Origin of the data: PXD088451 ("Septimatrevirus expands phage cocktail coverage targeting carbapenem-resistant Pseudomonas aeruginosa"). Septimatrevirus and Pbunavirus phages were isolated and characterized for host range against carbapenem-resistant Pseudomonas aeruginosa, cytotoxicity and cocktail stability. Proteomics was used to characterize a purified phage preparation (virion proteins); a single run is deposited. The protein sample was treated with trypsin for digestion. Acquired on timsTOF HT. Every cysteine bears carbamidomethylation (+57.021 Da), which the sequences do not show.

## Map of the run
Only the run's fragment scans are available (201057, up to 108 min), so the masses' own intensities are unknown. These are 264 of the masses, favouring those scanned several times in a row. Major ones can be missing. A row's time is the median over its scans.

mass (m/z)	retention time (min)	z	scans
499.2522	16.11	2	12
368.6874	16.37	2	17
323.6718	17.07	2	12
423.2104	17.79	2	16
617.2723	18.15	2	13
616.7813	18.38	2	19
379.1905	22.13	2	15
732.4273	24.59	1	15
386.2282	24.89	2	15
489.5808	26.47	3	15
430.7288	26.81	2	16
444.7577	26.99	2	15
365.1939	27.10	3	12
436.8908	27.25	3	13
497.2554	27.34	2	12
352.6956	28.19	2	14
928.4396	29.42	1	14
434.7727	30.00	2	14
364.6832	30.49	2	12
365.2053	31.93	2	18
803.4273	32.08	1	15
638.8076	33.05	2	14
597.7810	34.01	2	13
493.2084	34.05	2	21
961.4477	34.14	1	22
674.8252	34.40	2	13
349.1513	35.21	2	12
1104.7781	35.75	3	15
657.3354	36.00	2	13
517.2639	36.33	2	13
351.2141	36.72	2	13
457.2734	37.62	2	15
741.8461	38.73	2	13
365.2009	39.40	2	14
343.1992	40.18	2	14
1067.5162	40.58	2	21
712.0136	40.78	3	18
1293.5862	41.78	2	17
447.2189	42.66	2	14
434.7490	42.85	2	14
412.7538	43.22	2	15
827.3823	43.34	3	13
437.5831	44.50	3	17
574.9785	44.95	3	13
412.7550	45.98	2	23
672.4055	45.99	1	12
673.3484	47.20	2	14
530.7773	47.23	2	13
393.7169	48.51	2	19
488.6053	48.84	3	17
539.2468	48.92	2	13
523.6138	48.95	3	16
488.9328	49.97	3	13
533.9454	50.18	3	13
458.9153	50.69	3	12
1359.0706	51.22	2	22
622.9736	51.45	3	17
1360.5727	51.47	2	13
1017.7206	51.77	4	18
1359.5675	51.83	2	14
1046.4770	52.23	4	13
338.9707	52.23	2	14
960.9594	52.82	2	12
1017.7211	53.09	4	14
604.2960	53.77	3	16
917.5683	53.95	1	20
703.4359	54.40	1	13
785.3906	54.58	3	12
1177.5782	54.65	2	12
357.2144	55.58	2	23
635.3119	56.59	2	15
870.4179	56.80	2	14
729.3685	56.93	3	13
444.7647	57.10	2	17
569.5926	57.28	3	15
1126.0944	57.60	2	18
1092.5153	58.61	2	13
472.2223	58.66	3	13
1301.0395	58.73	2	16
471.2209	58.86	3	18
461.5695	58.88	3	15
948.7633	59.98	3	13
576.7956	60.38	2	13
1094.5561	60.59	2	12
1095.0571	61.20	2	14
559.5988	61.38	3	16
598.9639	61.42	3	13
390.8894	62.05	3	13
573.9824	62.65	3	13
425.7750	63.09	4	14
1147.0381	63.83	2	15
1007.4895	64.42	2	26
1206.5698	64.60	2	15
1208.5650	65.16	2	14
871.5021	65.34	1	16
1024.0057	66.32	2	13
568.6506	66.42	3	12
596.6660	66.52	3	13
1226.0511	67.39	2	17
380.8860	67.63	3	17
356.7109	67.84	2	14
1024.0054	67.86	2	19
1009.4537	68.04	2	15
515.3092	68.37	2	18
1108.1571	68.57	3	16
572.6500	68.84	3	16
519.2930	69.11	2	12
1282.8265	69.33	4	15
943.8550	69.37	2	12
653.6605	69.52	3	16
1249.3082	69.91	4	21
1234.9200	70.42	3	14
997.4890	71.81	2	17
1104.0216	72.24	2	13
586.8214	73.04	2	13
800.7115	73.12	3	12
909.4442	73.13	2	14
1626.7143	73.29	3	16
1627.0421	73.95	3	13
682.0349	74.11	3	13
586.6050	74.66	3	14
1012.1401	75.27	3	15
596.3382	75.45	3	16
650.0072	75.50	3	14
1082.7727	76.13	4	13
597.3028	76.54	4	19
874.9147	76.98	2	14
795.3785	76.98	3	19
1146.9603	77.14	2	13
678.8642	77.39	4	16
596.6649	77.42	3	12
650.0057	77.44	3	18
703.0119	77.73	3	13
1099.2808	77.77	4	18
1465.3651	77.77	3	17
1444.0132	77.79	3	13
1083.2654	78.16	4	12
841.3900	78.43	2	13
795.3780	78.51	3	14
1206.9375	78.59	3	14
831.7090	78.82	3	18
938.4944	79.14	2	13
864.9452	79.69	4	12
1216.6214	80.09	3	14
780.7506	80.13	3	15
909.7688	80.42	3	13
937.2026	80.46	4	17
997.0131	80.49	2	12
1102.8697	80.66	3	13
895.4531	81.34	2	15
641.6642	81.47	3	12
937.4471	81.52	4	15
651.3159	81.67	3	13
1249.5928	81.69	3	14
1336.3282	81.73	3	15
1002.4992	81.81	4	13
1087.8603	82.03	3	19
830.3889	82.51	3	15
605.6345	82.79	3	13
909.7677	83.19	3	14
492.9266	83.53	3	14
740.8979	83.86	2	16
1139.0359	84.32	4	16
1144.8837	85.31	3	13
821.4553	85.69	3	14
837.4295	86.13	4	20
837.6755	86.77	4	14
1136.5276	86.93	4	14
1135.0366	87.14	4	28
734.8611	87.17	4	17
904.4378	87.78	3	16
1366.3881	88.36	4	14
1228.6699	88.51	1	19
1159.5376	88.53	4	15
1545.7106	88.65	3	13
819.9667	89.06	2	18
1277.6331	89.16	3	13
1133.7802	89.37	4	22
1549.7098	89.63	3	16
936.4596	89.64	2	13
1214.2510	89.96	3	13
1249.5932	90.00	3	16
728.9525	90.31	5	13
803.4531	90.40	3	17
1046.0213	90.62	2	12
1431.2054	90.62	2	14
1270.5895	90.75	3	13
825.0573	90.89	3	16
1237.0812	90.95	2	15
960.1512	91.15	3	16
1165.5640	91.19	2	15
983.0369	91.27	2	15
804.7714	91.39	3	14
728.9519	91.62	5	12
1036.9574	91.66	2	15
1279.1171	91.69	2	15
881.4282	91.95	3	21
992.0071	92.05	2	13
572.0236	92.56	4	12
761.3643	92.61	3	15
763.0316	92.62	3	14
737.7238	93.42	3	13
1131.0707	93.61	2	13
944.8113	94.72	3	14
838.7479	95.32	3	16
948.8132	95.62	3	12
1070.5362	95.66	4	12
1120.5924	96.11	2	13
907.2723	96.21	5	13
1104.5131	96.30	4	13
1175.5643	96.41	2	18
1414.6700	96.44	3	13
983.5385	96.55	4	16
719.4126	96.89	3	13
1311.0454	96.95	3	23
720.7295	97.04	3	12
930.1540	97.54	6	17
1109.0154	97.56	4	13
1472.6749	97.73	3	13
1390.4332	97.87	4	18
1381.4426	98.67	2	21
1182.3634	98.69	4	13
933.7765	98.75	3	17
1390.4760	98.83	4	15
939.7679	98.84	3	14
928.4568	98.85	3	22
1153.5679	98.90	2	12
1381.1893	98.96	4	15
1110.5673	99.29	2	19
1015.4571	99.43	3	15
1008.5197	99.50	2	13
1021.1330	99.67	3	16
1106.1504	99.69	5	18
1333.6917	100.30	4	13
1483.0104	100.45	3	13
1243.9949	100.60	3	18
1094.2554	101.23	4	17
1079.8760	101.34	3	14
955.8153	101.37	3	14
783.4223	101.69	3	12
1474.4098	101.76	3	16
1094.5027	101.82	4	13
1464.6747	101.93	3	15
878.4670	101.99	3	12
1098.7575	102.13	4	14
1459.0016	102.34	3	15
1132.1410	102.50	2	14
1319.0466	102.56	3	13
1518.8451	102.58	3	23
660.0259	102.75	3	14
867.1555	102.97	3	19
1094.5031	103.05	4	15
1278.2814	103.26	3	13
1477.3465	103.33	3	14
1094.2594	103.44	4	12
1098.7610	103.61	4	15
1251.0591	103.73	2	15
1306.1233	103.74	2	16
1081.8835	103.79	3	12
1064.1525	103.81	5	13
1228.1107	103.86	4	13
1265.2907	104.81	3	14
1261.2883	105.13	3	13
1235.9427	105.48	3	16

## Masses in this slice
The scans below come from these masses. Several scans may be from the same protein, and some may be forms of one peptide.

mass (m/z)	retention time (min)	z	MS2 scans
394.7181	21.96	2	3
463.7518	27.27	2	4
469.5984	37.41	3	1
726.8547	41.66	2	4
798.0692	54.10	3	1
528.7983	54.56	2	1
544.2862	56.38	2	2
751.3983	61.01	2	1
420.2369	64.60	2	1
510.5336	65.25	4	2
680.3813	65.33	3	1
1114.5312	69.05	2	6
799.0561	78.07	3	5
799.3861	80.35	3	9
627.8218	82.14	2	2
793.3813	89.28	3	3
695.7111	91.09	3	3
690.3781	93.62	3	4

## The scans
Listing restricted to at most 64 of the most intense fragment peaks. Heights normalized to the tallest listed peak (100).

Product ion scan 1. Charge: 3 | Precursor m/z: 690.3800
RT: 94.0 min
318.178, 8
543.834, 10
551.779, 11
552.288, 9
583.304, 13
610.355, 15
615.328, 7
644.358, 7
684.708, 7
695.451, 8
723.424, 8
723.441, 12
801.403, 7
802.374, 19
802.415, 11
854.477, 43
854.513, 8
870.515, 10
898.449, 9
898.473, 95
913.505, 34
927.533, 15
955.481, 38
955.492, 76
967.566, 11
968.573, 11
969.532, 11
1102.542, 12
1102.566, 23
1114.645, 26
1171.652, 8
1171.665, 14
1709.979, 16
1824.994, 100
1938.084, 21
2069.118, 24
Peaks accounted for: 551.779 = y10++; 583.304 = y5+; 684.708 = prec-NH3+++; 801.403 = y7+; 854.477 = b8+; 898.473 = y8+; 955.492 = y9+; 967.566 = b9+; 968.573 = b9+ 13C; 969.532 = y18++; 1102.566 = y10+; 1114.645 = b10+; 1171.652 = b11+; 1709.979 = y16+; 1824.994 = y17+; 1938.084 = y18+; 2069.118 = prec+
Proposed peptides:
- MIDGKPVLLFGPFATFSTK - near certain, 99%

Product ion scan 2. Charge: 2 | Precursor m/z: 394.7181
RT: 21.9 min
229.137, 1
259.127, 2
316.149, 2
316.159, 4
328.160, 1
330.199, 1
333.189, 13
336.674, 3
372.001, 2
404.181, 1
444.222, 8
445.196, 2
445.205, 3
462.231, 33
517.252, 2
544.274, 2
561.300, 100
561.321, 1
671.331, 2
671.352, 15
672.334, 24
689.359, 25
Peaks accounted for: 316.149 = int(VES); 316.159 = y3-NH3+; 333.189 = y3+; 336.674 = y6-NH3++; 444.222 = y4-H2O+; 445.205 = y4-NH3+; 462.231 = y4+; 544.274 = y5-NH3+; 561.300 = y5+; 671.352 = y6-H2O+; 672.334 = y6-NH3+; 689.359 = y6+
Proposed peptides:
- VQVESAR - very likely, 90%

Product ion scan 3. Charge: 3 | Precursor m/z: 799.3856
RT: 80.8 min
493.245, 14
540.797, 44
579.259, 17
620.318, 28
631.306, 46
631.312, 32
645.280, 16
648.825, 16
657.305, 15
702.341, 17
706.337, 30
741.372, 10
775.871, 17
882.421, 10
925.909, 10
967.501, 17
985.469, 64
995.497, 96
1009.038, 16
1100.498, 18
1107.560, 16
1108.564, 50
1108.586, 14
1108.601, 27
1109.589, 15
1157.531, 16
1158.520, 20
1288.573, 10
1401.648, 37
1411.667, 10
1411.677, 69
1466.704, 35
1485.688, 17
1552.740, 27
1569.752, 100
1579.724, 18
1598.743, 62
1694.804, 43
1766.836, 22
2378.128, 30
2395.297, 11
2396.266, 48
Peaks accounted for: 493.245 = y9++; 579.259 = y11++; 620.318 = b12++; 631.306 = y6+; 648.825 = b13++; 657.305 = b6+; 702.341 = y7+; 706.337 = b14++; 967.501 = a10+; 985.469 = y9+; 995.497 = b10+; 1100.498 = y10+; 1108.586 = b11+; 1109.589 = b11+ 13C; 1157.531 = y11+; 1288.573 = y12+; 1401.648 = y13+; 1411.667 = b14+; 1579.724 = b15-H2O+; 1694.804 = b16+
Proposed peptides:
- IN(+0.98)GYHAPLGAIMGDWPAPDNSAK - very likely, 85%
- anything else - long shot, 15%

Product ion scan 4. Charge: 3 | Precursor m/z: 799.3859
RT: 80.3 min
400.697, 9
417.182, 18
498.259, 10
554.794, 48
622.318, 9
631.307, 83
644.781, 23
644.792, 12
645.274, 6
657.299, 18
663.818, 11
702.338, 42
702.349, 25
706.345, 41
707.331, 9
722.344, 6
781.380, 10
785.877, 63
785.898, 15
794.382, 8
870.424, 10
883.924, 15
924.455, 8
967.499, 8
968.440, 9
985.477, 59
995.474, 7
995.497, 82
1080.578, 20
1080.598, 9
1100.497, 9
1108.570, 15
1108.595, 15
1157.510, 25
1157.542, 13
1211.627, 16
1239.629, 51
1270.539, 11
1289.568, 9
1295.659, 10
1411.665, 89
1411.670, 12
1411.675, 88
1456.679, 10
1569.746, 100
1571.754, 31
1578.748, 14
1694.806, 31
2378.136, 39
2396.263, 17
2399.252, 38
The same precursor as scan 3 and at about the same time. Recurring here: that scan's b14+, b14++, b16+, y6+, y7+, y9+, y10+ and y11+.
Peaks accounted for: 417.182 = int(IMGD); 498.259 = b10++; 554.794 = b11++; 631.307 = y6+; 644.781 = y12++; 657.299 = b6+; 702.338 = y7+; 706.345 = b14++; 781.380 = y8-H2O+; 870.424 = y17++; 924.455 = b9+; 967.499 = a10+; 968.440 = y9-NH3+; 985.477 = y9+; 995.497 = b10+; 1080.578 = a11+; 1100.497 = y10+; 1108.570 = b11+; 1157.510 = y11+; 1211.627 = a12+; 1239.629 = b12+; 1270.539 = y12-H2O+; 1411.670 = b14+; 1694.806 = b16+
Proposed peptides:
- IN(+0.98)GYHAPLGAIMGDWPAPDNSAK - very likely, 85%
- anything else - long shot, 15%

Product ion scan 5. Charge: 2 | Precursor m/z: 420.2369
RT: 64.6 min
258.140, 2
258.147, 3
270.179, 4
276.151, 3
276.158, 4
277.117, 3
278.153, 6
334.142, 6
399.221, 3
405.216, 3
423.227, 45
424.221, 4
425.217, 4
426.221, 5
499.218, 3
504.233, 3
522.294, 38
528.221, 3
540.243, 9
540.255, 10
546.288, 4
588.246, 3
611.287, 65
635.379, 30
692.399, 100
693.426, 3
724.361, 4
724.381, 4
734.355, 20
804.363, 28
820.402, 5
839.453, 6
Peaks accounted for: 258.147 = y2-H2O+; 276.158 = y2+; 277.117 = int(FE); 405.216 = y3-H2O+; 423.227 = y3+; 522.294 = y4+; 635.379 = y5+; 692.399 = y6+
Proposed peptides:
- FGLVFEK - near certain, 99%

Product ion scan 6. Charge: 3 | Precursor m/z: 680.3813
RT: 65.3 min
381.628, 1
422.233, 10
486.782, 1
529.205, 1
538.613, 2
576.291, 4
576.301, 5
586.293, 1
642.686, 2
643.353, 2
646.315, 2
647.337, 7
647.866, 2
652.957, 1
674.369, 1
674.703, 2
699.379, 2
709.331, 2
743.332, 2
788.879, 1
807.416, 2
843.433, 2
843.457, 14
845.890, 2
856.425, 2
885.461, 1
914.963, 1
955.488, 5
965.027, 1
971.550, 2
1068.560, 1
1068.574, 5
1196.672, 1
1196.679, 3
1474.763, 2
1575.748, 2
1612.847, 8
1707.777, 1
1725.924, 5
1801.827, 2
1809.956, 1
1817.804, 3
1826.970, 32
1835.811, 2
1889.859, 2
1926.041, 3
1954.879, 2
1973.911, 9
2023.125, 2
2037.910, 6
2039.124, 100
Peaks accounted for: 529.205 = int(HDFE); 576.301 = y6+; 642.686 = y18+++; 647.337 = y7+; 674.369 = prec-H2O+++; 674.703 = prec-NH3+++; 843.457 = y9+; 955.488 = b8+; 971.550 = y10+; 1068.574 = b9+; 1196.672 = b10+; 1612.847 = y15+; 1725.924 = y16+; 1809.956 = y17-NH3+; 1826.970 = y17+; 1926.041 = y18+; 2039.124 = prec+
Proposed peptides:
- IVTLHDFEIKPVAPGSTSK - near certain, 99%

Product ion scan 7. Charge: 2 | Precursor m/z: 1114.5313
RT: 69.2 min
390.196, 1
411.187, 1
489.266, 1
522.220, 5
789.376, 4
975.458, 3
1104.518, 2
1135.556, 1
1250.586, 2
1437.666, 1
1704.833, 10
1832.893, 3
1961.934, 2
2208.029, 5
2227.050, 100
Peaks accounted for: none made
Proposed peptides: none found

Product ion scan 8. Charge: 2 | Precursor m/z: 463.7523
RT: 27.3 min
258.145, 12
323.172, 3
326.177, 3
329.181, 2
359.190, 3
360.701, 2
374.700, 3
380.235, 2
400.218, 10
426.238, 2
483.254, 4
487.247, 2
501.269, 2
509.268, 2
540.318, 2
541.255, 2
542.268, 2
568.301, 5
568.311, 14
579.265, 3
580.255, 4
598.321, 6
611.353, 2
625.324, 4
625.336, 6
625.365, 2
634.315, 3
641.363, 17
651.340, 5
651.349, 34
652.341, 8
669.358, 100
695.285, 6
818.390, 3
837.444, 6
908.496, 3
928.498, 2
Peaks accounted for: 258.145 = y3+; 326.177 = b7-H2O++; 329.181 = b3+; 359.190 = y4+; 374.700 = b8-H2O++; 400.218 = b4+; 509.268 = y6-H2O+; 568.311 = b6+; 598.321 = y7+; 641.363 = a7+; 651.349 = b7-H2O+; 652.341 = b7-NH3+; 669.358 = b7+; 837.444 = b9+
Proposed peptides:
- KAEAPATPAA - near certain, 99%

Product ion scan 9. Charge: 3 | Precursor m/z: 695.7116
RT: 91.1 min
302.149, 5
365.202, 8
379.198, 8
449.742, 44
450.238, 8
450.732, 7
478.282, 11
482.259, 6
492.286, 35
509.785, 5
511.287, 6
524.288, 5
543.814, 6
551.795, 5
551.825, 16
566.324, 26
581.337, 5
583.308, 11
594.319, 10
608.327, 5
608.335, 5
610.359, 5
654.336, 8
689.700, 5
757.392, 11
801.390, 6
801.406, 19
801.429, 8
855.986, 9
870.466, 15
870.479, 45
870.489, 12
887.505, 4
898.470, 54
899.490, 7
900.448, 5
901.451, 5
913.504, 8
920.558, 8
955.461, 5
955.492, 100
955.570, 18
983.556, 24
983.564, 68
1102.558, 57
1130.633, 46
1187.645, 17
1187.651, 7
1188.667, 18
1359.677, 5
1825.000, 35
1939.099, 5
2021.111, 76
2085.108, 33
Against scan 1, the neutral mass is about 15.99 Da heavier. Recurring here: that scan's y5+, y7+, y8+, y9+, y10+ and y17+. Moved by the same mass: scan 1's b8+ to 870.479, b9+ to 983.556, b10+ to 1130.633, b11+ to 1187.651.
Peaks accounted for: 302.149 = int(FGP); 379.198 = b7++; 449.742 = y8++; 482.259 = y4+; 492.286 = b9++; 583.308 = y5+; 594.319 = b11++; 608.327 = y11++; 654.336 = y6+; 689.700 = prec-H2O+++; 757.392 = b7+; 801.406 = y7+; 870.479 = b8+; 898.470 = y8+; 955.492 = y9+; 955.570 = a9+; 983.556 = b9+; 1102.558 = y10+; 1130.633 = b10+; 1187.651 = b11+; 1825.000 = y17+; 2085.108 = prec+
Proposed peptides:
- M(+15.99)IDGKPVLLFGPFATFSTK - near certain, 99%

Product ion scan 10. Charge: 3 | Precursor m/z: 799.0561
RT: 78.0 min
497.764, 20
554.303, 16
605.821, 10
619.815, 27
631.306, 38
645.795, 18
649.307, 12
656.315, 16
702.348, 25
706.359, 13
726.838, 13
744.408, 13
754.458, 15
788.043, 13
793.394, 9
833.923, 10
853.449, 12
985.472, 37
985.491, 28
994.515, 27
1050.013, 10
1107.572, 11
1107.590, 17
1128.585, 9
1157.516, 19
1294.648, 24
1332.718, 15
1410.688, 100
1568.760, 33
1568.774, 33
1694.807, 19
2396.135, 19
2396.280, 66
Relative to scan 3, the neutral mass is about 0.99 Da lighter. Recurring here: scan 3's y6+, y7+, y9+ and y11+. Moved by the same mass, divided by the ion's charge: scan 3's b6+ to 656.315, b10+ to 994.515, b11+ to 1107.590, b12++ to 619.815, b14+ to 1410.688.
Peaks accounted for: 497.764 = b10++; 554.303 = b11++; 619.815 = b12++; 631.306 = y6+; 656.315 = b6+; 702.348 = y7+; 793.394 = prec-NH3+++; 985.472 = y9+; 994.515 = b10+; 1107.590 = b11+; 1157.516 = y11+; 1410.688 = b14+
Proposed peptides:
- INGYHAPLGAIMGDWPAPDNSAK - very likely, 90%

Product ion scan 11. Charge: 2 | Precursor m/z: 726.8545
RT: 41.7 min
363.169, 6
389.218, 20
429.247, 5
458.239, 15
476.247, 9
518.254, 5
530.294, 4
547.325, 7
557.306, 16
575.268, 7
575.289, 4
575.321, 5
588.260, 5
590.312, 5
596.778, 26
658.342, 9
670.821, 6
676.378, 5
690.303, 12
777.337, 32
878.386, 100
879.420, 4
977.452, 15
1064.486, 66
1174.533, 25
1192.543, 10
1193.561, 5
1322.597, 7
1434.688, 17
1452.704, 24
Peaks accounted for: 363.169 = int(FQS); 389.218 = b3+; 458.239 = b4-H2O+; 476.247 = b4+; 518.254 = y5+; 547.325 = a5+; 557.306 = b5-H2O+; 575.268 = y6+; 575.321 = b5+; 588.260 = y12-NH3++; 596.778 = y12++; 676.378 = b6+; 690.303 = y7+; 777.337 = y8+; 878.386 = y9+; 977.452 = y10+; 1064.486 = y11+; 1174.533 = y12-H2O+; 1192.543 = y12+; 1322.597 = y13-NH3+; 1452.704 = prec+
Proposed peptides:
- LFQSVTSDGGQEGK - near certain, 99%

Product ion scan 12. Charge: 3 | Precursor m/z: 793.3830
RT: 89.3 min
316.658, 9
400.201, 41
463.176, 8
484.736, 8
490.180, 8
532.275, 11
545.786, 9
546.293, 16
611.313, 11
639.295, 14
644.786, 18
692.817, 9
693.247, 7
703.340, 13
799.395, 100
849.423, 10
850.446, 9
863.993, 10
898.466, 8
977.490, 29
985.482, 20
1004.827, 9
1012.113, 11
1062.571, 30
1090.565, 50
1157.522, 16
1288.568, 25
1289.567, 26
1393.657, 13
Peaks accounted for: 400.201 = y8++; 484.736 = y9-NH3++; 490.180 = int(MGDW); 545.786 = b11++; 611.313 = b12++; 639.295 = b6+; 644.786 = y12++; 692.817 = y13-NH3++; 799.395 = y8+; 849.423 = b8+; 977.490 = b10+; 985.482 = y9+; 1062.571 = a11+; 1090.565 = b11+; 1157.522 = y11+; 1288.568 = y12+; 1289.567 = y12+ 13C; 1393.657 = b14+
Proposed peptides:
- IN(-17.03)GYHAPLGAIMGDWPAPDNSAK - long shot, 35%
- anything else - likely, 65%

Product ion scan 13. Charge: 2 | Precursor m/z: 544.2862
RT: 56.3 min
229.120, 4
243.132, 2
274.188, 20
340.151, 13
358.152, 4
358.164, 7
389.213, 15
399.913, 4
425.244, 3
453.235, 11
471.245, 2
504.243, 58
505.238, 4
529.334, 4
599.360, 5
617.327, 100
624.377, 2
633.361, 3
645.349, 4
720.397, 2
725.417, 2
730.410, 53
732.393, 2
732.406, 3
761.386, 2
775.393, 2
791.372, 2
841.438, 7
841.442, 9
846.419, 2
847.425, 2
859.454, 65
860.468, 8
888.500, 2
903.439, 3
Peaks accounted for: 229.120 = b2+; 274.188 = y2+; 340.151 = b3-H2O+; 358.164 = b3+; 389.213 = y3+; 453.235 = b4-H2O+; 471.245 = b4+; 504.243 = y4+; 617.327 = y5+; 730.410 = y6+; 841.442 = y7-H2O+; 859.454 = y7+
Proposed peptides:
- EVELIDDVR - near certain, 99%

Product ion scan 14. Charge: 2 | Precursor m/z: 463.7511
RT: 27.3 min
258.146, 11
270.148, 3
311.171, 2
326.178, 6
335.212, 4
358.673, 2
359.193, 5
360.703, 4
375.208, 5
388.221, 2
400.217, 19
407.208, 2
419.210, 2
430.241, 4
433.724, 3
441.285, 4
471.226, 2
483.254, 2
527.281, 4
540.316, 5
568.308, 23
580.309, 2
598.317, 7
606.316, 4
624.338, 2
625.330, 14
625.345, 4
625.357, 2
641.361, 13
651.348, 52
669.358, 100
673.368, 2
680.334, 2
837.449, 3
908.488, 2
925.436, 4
The same precursor as scan 8 and at about the same time. The peaks in common include scan 8's b4+, b6+, b7+, b9+, y3+, y4+ and y7+.
Peaks accounted for: 258.146 = y3+; 311.171 = b3-H2O+; 326.178 = b7-H2O++; 359.193 = y4+; 400.217 = b4+; 527.281 = y6+; 540.316 = a6+; 568.308 = b6+; 580.309 = y7-H2O+; 598.317 = y7+; 641.361 = a7+; 651.348 = b7-H2O+; 669.358 = b7+; 837.449 = b9+
Proposed peptides:
- KAEAPATPAA - near certain, 99%

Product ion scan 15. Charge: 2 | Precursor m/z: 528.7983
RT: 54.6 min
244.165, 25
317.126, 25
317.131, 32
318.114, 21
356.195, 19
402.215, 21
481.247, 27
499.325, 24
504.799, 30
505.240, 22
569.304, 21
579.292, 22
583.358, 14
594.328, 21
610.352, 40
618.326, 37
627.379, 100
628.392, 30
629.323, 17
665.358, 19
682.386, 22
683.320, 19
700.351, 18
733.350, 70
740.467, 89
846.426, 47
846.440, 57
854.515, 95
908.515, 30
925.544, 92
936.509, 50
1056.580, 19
Peaks accounted for: 244.165 = y2+; 317.126 = b3+; 356.195 = int(NLQ); 499.325 = y5+; 610.352 = y6-NH3+; 627.379 = y6+; 683.320 = b7-NH3+; 700.351 = b7+; 740.467 = y7+; 854.515 = y8+; 908.515 = y9-NH3+; 925.544 = y9+; 1056.580 = prec+
Proposed peptides:
- MANLQAAIPK - near certain, 99%

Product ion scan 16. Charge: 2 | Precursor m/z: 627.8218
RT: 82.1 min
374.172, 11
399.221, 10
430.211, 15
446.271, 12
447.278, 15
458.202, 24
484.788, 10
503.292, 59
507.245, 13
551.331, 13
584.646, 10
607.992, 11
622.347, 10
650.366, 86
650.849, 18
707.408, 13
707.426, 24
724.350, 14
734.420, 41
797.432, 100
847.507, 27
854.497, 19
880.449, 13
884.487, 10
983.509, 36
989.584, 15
Peaks accounted for: 399.221 = y7++; 430.211 = a4+; 446.271 = y4+; 458.202 = b4+; 503.292 = y5+; 650.366 = y6+; 797.432 = y7+; 983.509 = y8+
Proposed peptides:
- AAEWFFGGLTR - very likely, 95%

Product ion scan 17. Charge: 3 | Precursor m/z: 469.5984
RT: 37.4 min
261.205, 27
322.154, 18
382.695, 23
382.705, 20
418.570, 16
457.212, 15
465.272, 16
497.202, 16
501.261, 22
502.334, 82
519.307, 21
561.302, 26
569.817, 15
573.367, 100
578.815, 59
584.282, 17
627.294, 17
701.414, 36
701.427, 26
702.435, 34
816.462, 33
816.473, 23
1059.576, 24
Peaks accounted for: 502.334 = y4+; 569.817 = y10-H2O++; 573.367 = y5+; 578.815 = y10++; 701.427 = y6+; 816.462 = y7+; 1059.576 = y9+
Proposed peptides:
- LHPDKDQATLLR - near certain, 99%

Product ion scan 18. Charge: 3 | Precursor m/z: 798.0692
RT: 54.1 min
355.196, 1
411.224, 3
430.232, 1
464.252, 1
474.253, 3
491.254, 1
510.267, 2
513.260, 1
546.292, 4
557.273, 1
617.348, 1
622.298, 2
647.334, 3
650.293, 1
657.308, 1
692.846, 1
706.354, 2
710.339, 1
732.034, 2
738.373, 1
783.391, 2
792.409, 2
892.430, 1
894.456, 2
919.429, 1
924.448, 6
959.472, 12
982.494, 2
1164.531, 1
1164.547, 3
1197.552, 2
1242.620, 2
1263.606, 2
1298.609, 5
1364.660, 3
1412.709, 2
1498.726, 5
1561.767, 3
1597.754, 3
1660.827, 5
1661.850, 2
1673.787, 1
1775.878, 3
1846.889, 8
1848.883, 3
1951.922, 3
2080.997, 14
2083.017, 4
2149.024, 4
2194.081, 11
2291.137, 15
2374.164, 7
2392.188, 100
Peaks accounted for: 355.196 = y3-H2O+; 491.254 = y9++; 510.267 = y4+; 513.260 = b10++; 546.292 = b5+; 706.354 = b14++; 732.034 = y21+++; 738.373 = y6+; 892.430 = b18++; 894.456 = y8+; 959.472 = y19++; 1263.606 = y12-NH3+; 1298.609 = b13+; 1498.726 = b15+; 1561.767 = y15+; 1660.827 = y16+; 1775.878 = y17+; 1846.889 = y18+; 2080.997 = y20+; 2149.024 = b21+; 2194.081 = y21+; 2291.137 = y22+; 2392.188 = prec+
Proposed peptides:
- TPIYAADVHGSEGISGVEVHEPK - near certain, 99%

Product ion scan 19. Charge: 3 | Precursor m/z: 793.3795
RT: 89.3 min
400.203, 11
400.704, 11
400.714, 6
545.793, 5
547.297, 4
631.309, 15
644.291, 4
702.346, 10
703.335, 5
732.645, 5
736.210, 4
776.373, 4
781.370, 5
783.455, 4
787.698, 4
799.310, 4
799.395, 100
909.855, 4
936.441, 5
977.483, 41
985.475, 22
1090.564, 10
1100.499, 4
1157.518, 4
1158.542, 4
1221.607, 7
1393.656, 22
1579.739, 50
Peaks accounted for: 400.203 = y8++; 545.793 = b11++; 631.309 = y6+; 702.346 = y7+; 787.698 = prec-NH3+++; 799.395 = y8+; 977.483 = b10+; 985.475 = y9+; 1090.564 = b11+; 1100.499 = y10+; 1157.518 = y11+; 1221.607 = b12+; 1393.656 = b14+; 1579.739 = b15+
Proposed peptides:
- IN(-17.03)GYHAPLGAIMGDWPAPDNSAK - long shot, 35%
- anything else - likely, 65%

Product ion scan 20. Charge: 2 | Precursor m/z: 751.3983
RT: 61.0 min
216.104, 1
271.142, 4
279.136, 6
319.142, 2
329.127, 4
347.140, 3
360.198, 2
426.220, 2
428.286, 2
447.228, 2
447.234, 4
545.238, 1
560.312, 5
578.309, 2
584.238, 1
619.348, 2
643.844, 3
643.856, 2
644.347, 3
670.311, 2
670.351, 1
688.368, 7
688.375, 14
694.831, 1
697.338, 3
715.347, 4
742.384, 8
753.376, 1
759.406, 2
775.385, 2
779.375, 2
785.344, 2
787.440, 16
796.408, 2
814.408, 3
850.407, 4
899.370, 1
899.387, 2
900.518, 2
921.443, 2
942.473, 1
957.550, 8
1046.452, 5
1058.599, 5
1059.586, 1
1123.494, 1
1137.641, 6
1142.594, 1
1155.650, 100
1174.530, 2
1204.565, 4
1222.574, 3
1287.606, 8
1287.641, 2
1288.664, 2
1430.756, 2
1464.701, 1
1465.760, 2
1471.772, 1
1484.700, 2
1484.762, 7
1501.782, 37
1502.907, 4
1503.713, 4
Peaks accounted for: 319.142 = a4+; 329.127 = b4-H2O+; 347.140 = b4+; 360.198 = y3+; 447.234 = y4+; 545.238 = b6+; 560.312 = y5+; 584.238 = b7-H2O+; 643.844 = y12++; 644.347 = y12++ 13C; 670.351 = y6-H2O+; 688.375 = y6+; 697.338 = b8-H2O+; 715.347 = b8+; 742.384 = prec-H2O++; 787.440 = y7+; 796.408 = b9-H2O+; 814.408 = b9+; 900.518 = y8+; 942.473 = b10+; 957.550 = y9+; 1058.599 = y10+; 1137.641 = y11-H2O+; 1142.594 = b12+; 1155.650 = y11+; 1430.756 = y14+; 1501.782 = prec+
Proposed peptides:
- AGSMPTGLVQISNAR - likely, 75%
- anything else - long shot, 25%

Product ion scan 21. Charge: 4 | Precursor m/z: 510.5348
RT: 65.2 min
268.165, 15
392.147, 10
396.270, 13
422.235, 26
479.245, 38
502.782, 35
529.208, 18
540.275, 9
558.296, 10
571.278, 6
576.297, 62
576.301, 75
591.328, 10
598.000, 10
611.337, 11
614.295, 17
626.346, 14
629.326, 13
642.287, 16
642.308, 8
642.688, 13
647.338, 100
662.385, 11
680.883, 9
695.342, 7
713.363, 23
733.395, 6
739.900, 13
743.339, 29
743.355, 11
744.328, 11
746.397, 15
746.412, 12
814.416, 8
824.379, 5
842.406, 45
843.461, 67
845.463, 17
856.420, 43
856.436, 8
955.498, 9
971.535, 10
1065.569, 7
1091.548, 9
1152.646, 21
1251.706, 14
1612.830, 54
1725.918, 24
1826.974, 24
The same neutral mass as scan 6, in a different charge state and at about the same time. Recurring here: scan 6's y6+, y7+, y9+, y10+, y15+, y16+, y17+ and y18+++.
Peaks accounted for: 268.165 = int(PVA); 392.147 = int(DFE); 422.235 = y9++; 479.245 = y5+; 529.208 = int(HDFE); 558.296 = y6-H2O+; 576.301 = y6+; 629.326 = y7-H2O+; 642.688 = y18+++; 647.338 = y7+; 680.883 = y13++; 746.397 = y8+; 843.461 = y9+; 955.498 = b8+; 971.535 = y10+; 1612.830 = y15+; 1725.918 = y16+; 1826.974 = y17+
Proposed peptides:
- IVTLHDFEIKPVAPGSTSK - near certain, 99%

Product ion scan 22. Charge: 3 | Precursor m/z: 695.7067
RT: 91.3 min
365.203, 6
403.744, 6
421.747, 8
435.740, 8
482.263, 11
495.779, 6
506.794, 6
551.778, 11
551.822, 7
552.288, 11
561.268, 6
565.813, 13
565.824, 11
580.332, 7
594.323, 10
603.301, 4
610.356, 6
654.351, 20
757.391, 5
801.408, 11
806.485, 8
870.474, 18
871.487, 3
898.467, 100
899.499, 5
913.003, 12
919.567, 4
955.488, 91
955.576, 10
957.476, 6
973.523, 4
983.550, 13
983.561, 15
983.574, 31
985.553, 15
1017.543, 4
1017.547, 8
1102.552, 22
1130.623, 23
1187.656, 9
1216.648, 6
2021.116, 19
Same precursor as scan 9 and at about the same time. Recurring here: that scan's b11+, b11++, y4+, y6+, y7+, y8+, y9+ and y10+.
Peaks accounted for: 435.740 = b8++; 482.263 = y4+; 551.778 = y10++; 561.268 = b5+; 565.813 = b10++; 594.323 = b11++; 654.351 = y6+; 757.391 = b7+; 801.408 = y7+; 870.474 = b8+; 898.467 = y8+; 913.003 = y17++; 955.488 = y9+; 983.561 = b9+; 1102.552 = y10+; 1130.623 = b10+; 1187.656 = b11+
Proposed peptides:
- M(+15.99)IDGKPVLLFGPFATFSTK - near certain, 99%

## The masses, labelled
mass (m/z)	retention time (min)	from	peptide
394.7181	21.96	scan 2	VQVESAR
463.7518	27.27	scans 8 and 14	KAEAPATPAA
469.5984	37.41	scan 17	LHPDKDQATLLR
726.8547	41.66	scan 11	LFQSVTSDGGQEGK
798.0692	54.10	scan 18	TPIYAADVHGSEGISGVEVHEPK
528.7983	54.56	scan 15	MANLQAAIPK
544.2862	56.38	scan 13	EVELIDDVR
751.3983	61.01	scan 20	AGSMPTGLVQISNAR (uncertain)
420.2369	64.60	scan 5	FGLVFEK
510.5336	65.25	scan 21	IVTLHDFEIKPVAPGSTSK
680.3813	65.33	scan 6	IVTLHDFEIKPVAPGSTSK
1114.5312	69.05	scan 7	unknown
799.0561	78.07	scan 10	INGYHAPLGAIMGDWPAPDNSAK
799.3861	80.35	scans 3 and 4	IN(+0.98)GYHAPLGAIMGDWPAPDNSAK
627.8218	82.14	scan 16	AAEWFFGGLTR
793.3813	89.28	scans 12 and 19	IN(-17.03)GYHAPLGAIMGDWPAPDNSAK (only a guess)
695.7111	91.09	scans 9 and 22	M(+15.99)IDGKPVLLFGPFATFSTK
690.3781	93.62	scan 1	MIDGKPVLLFGPFATFSTK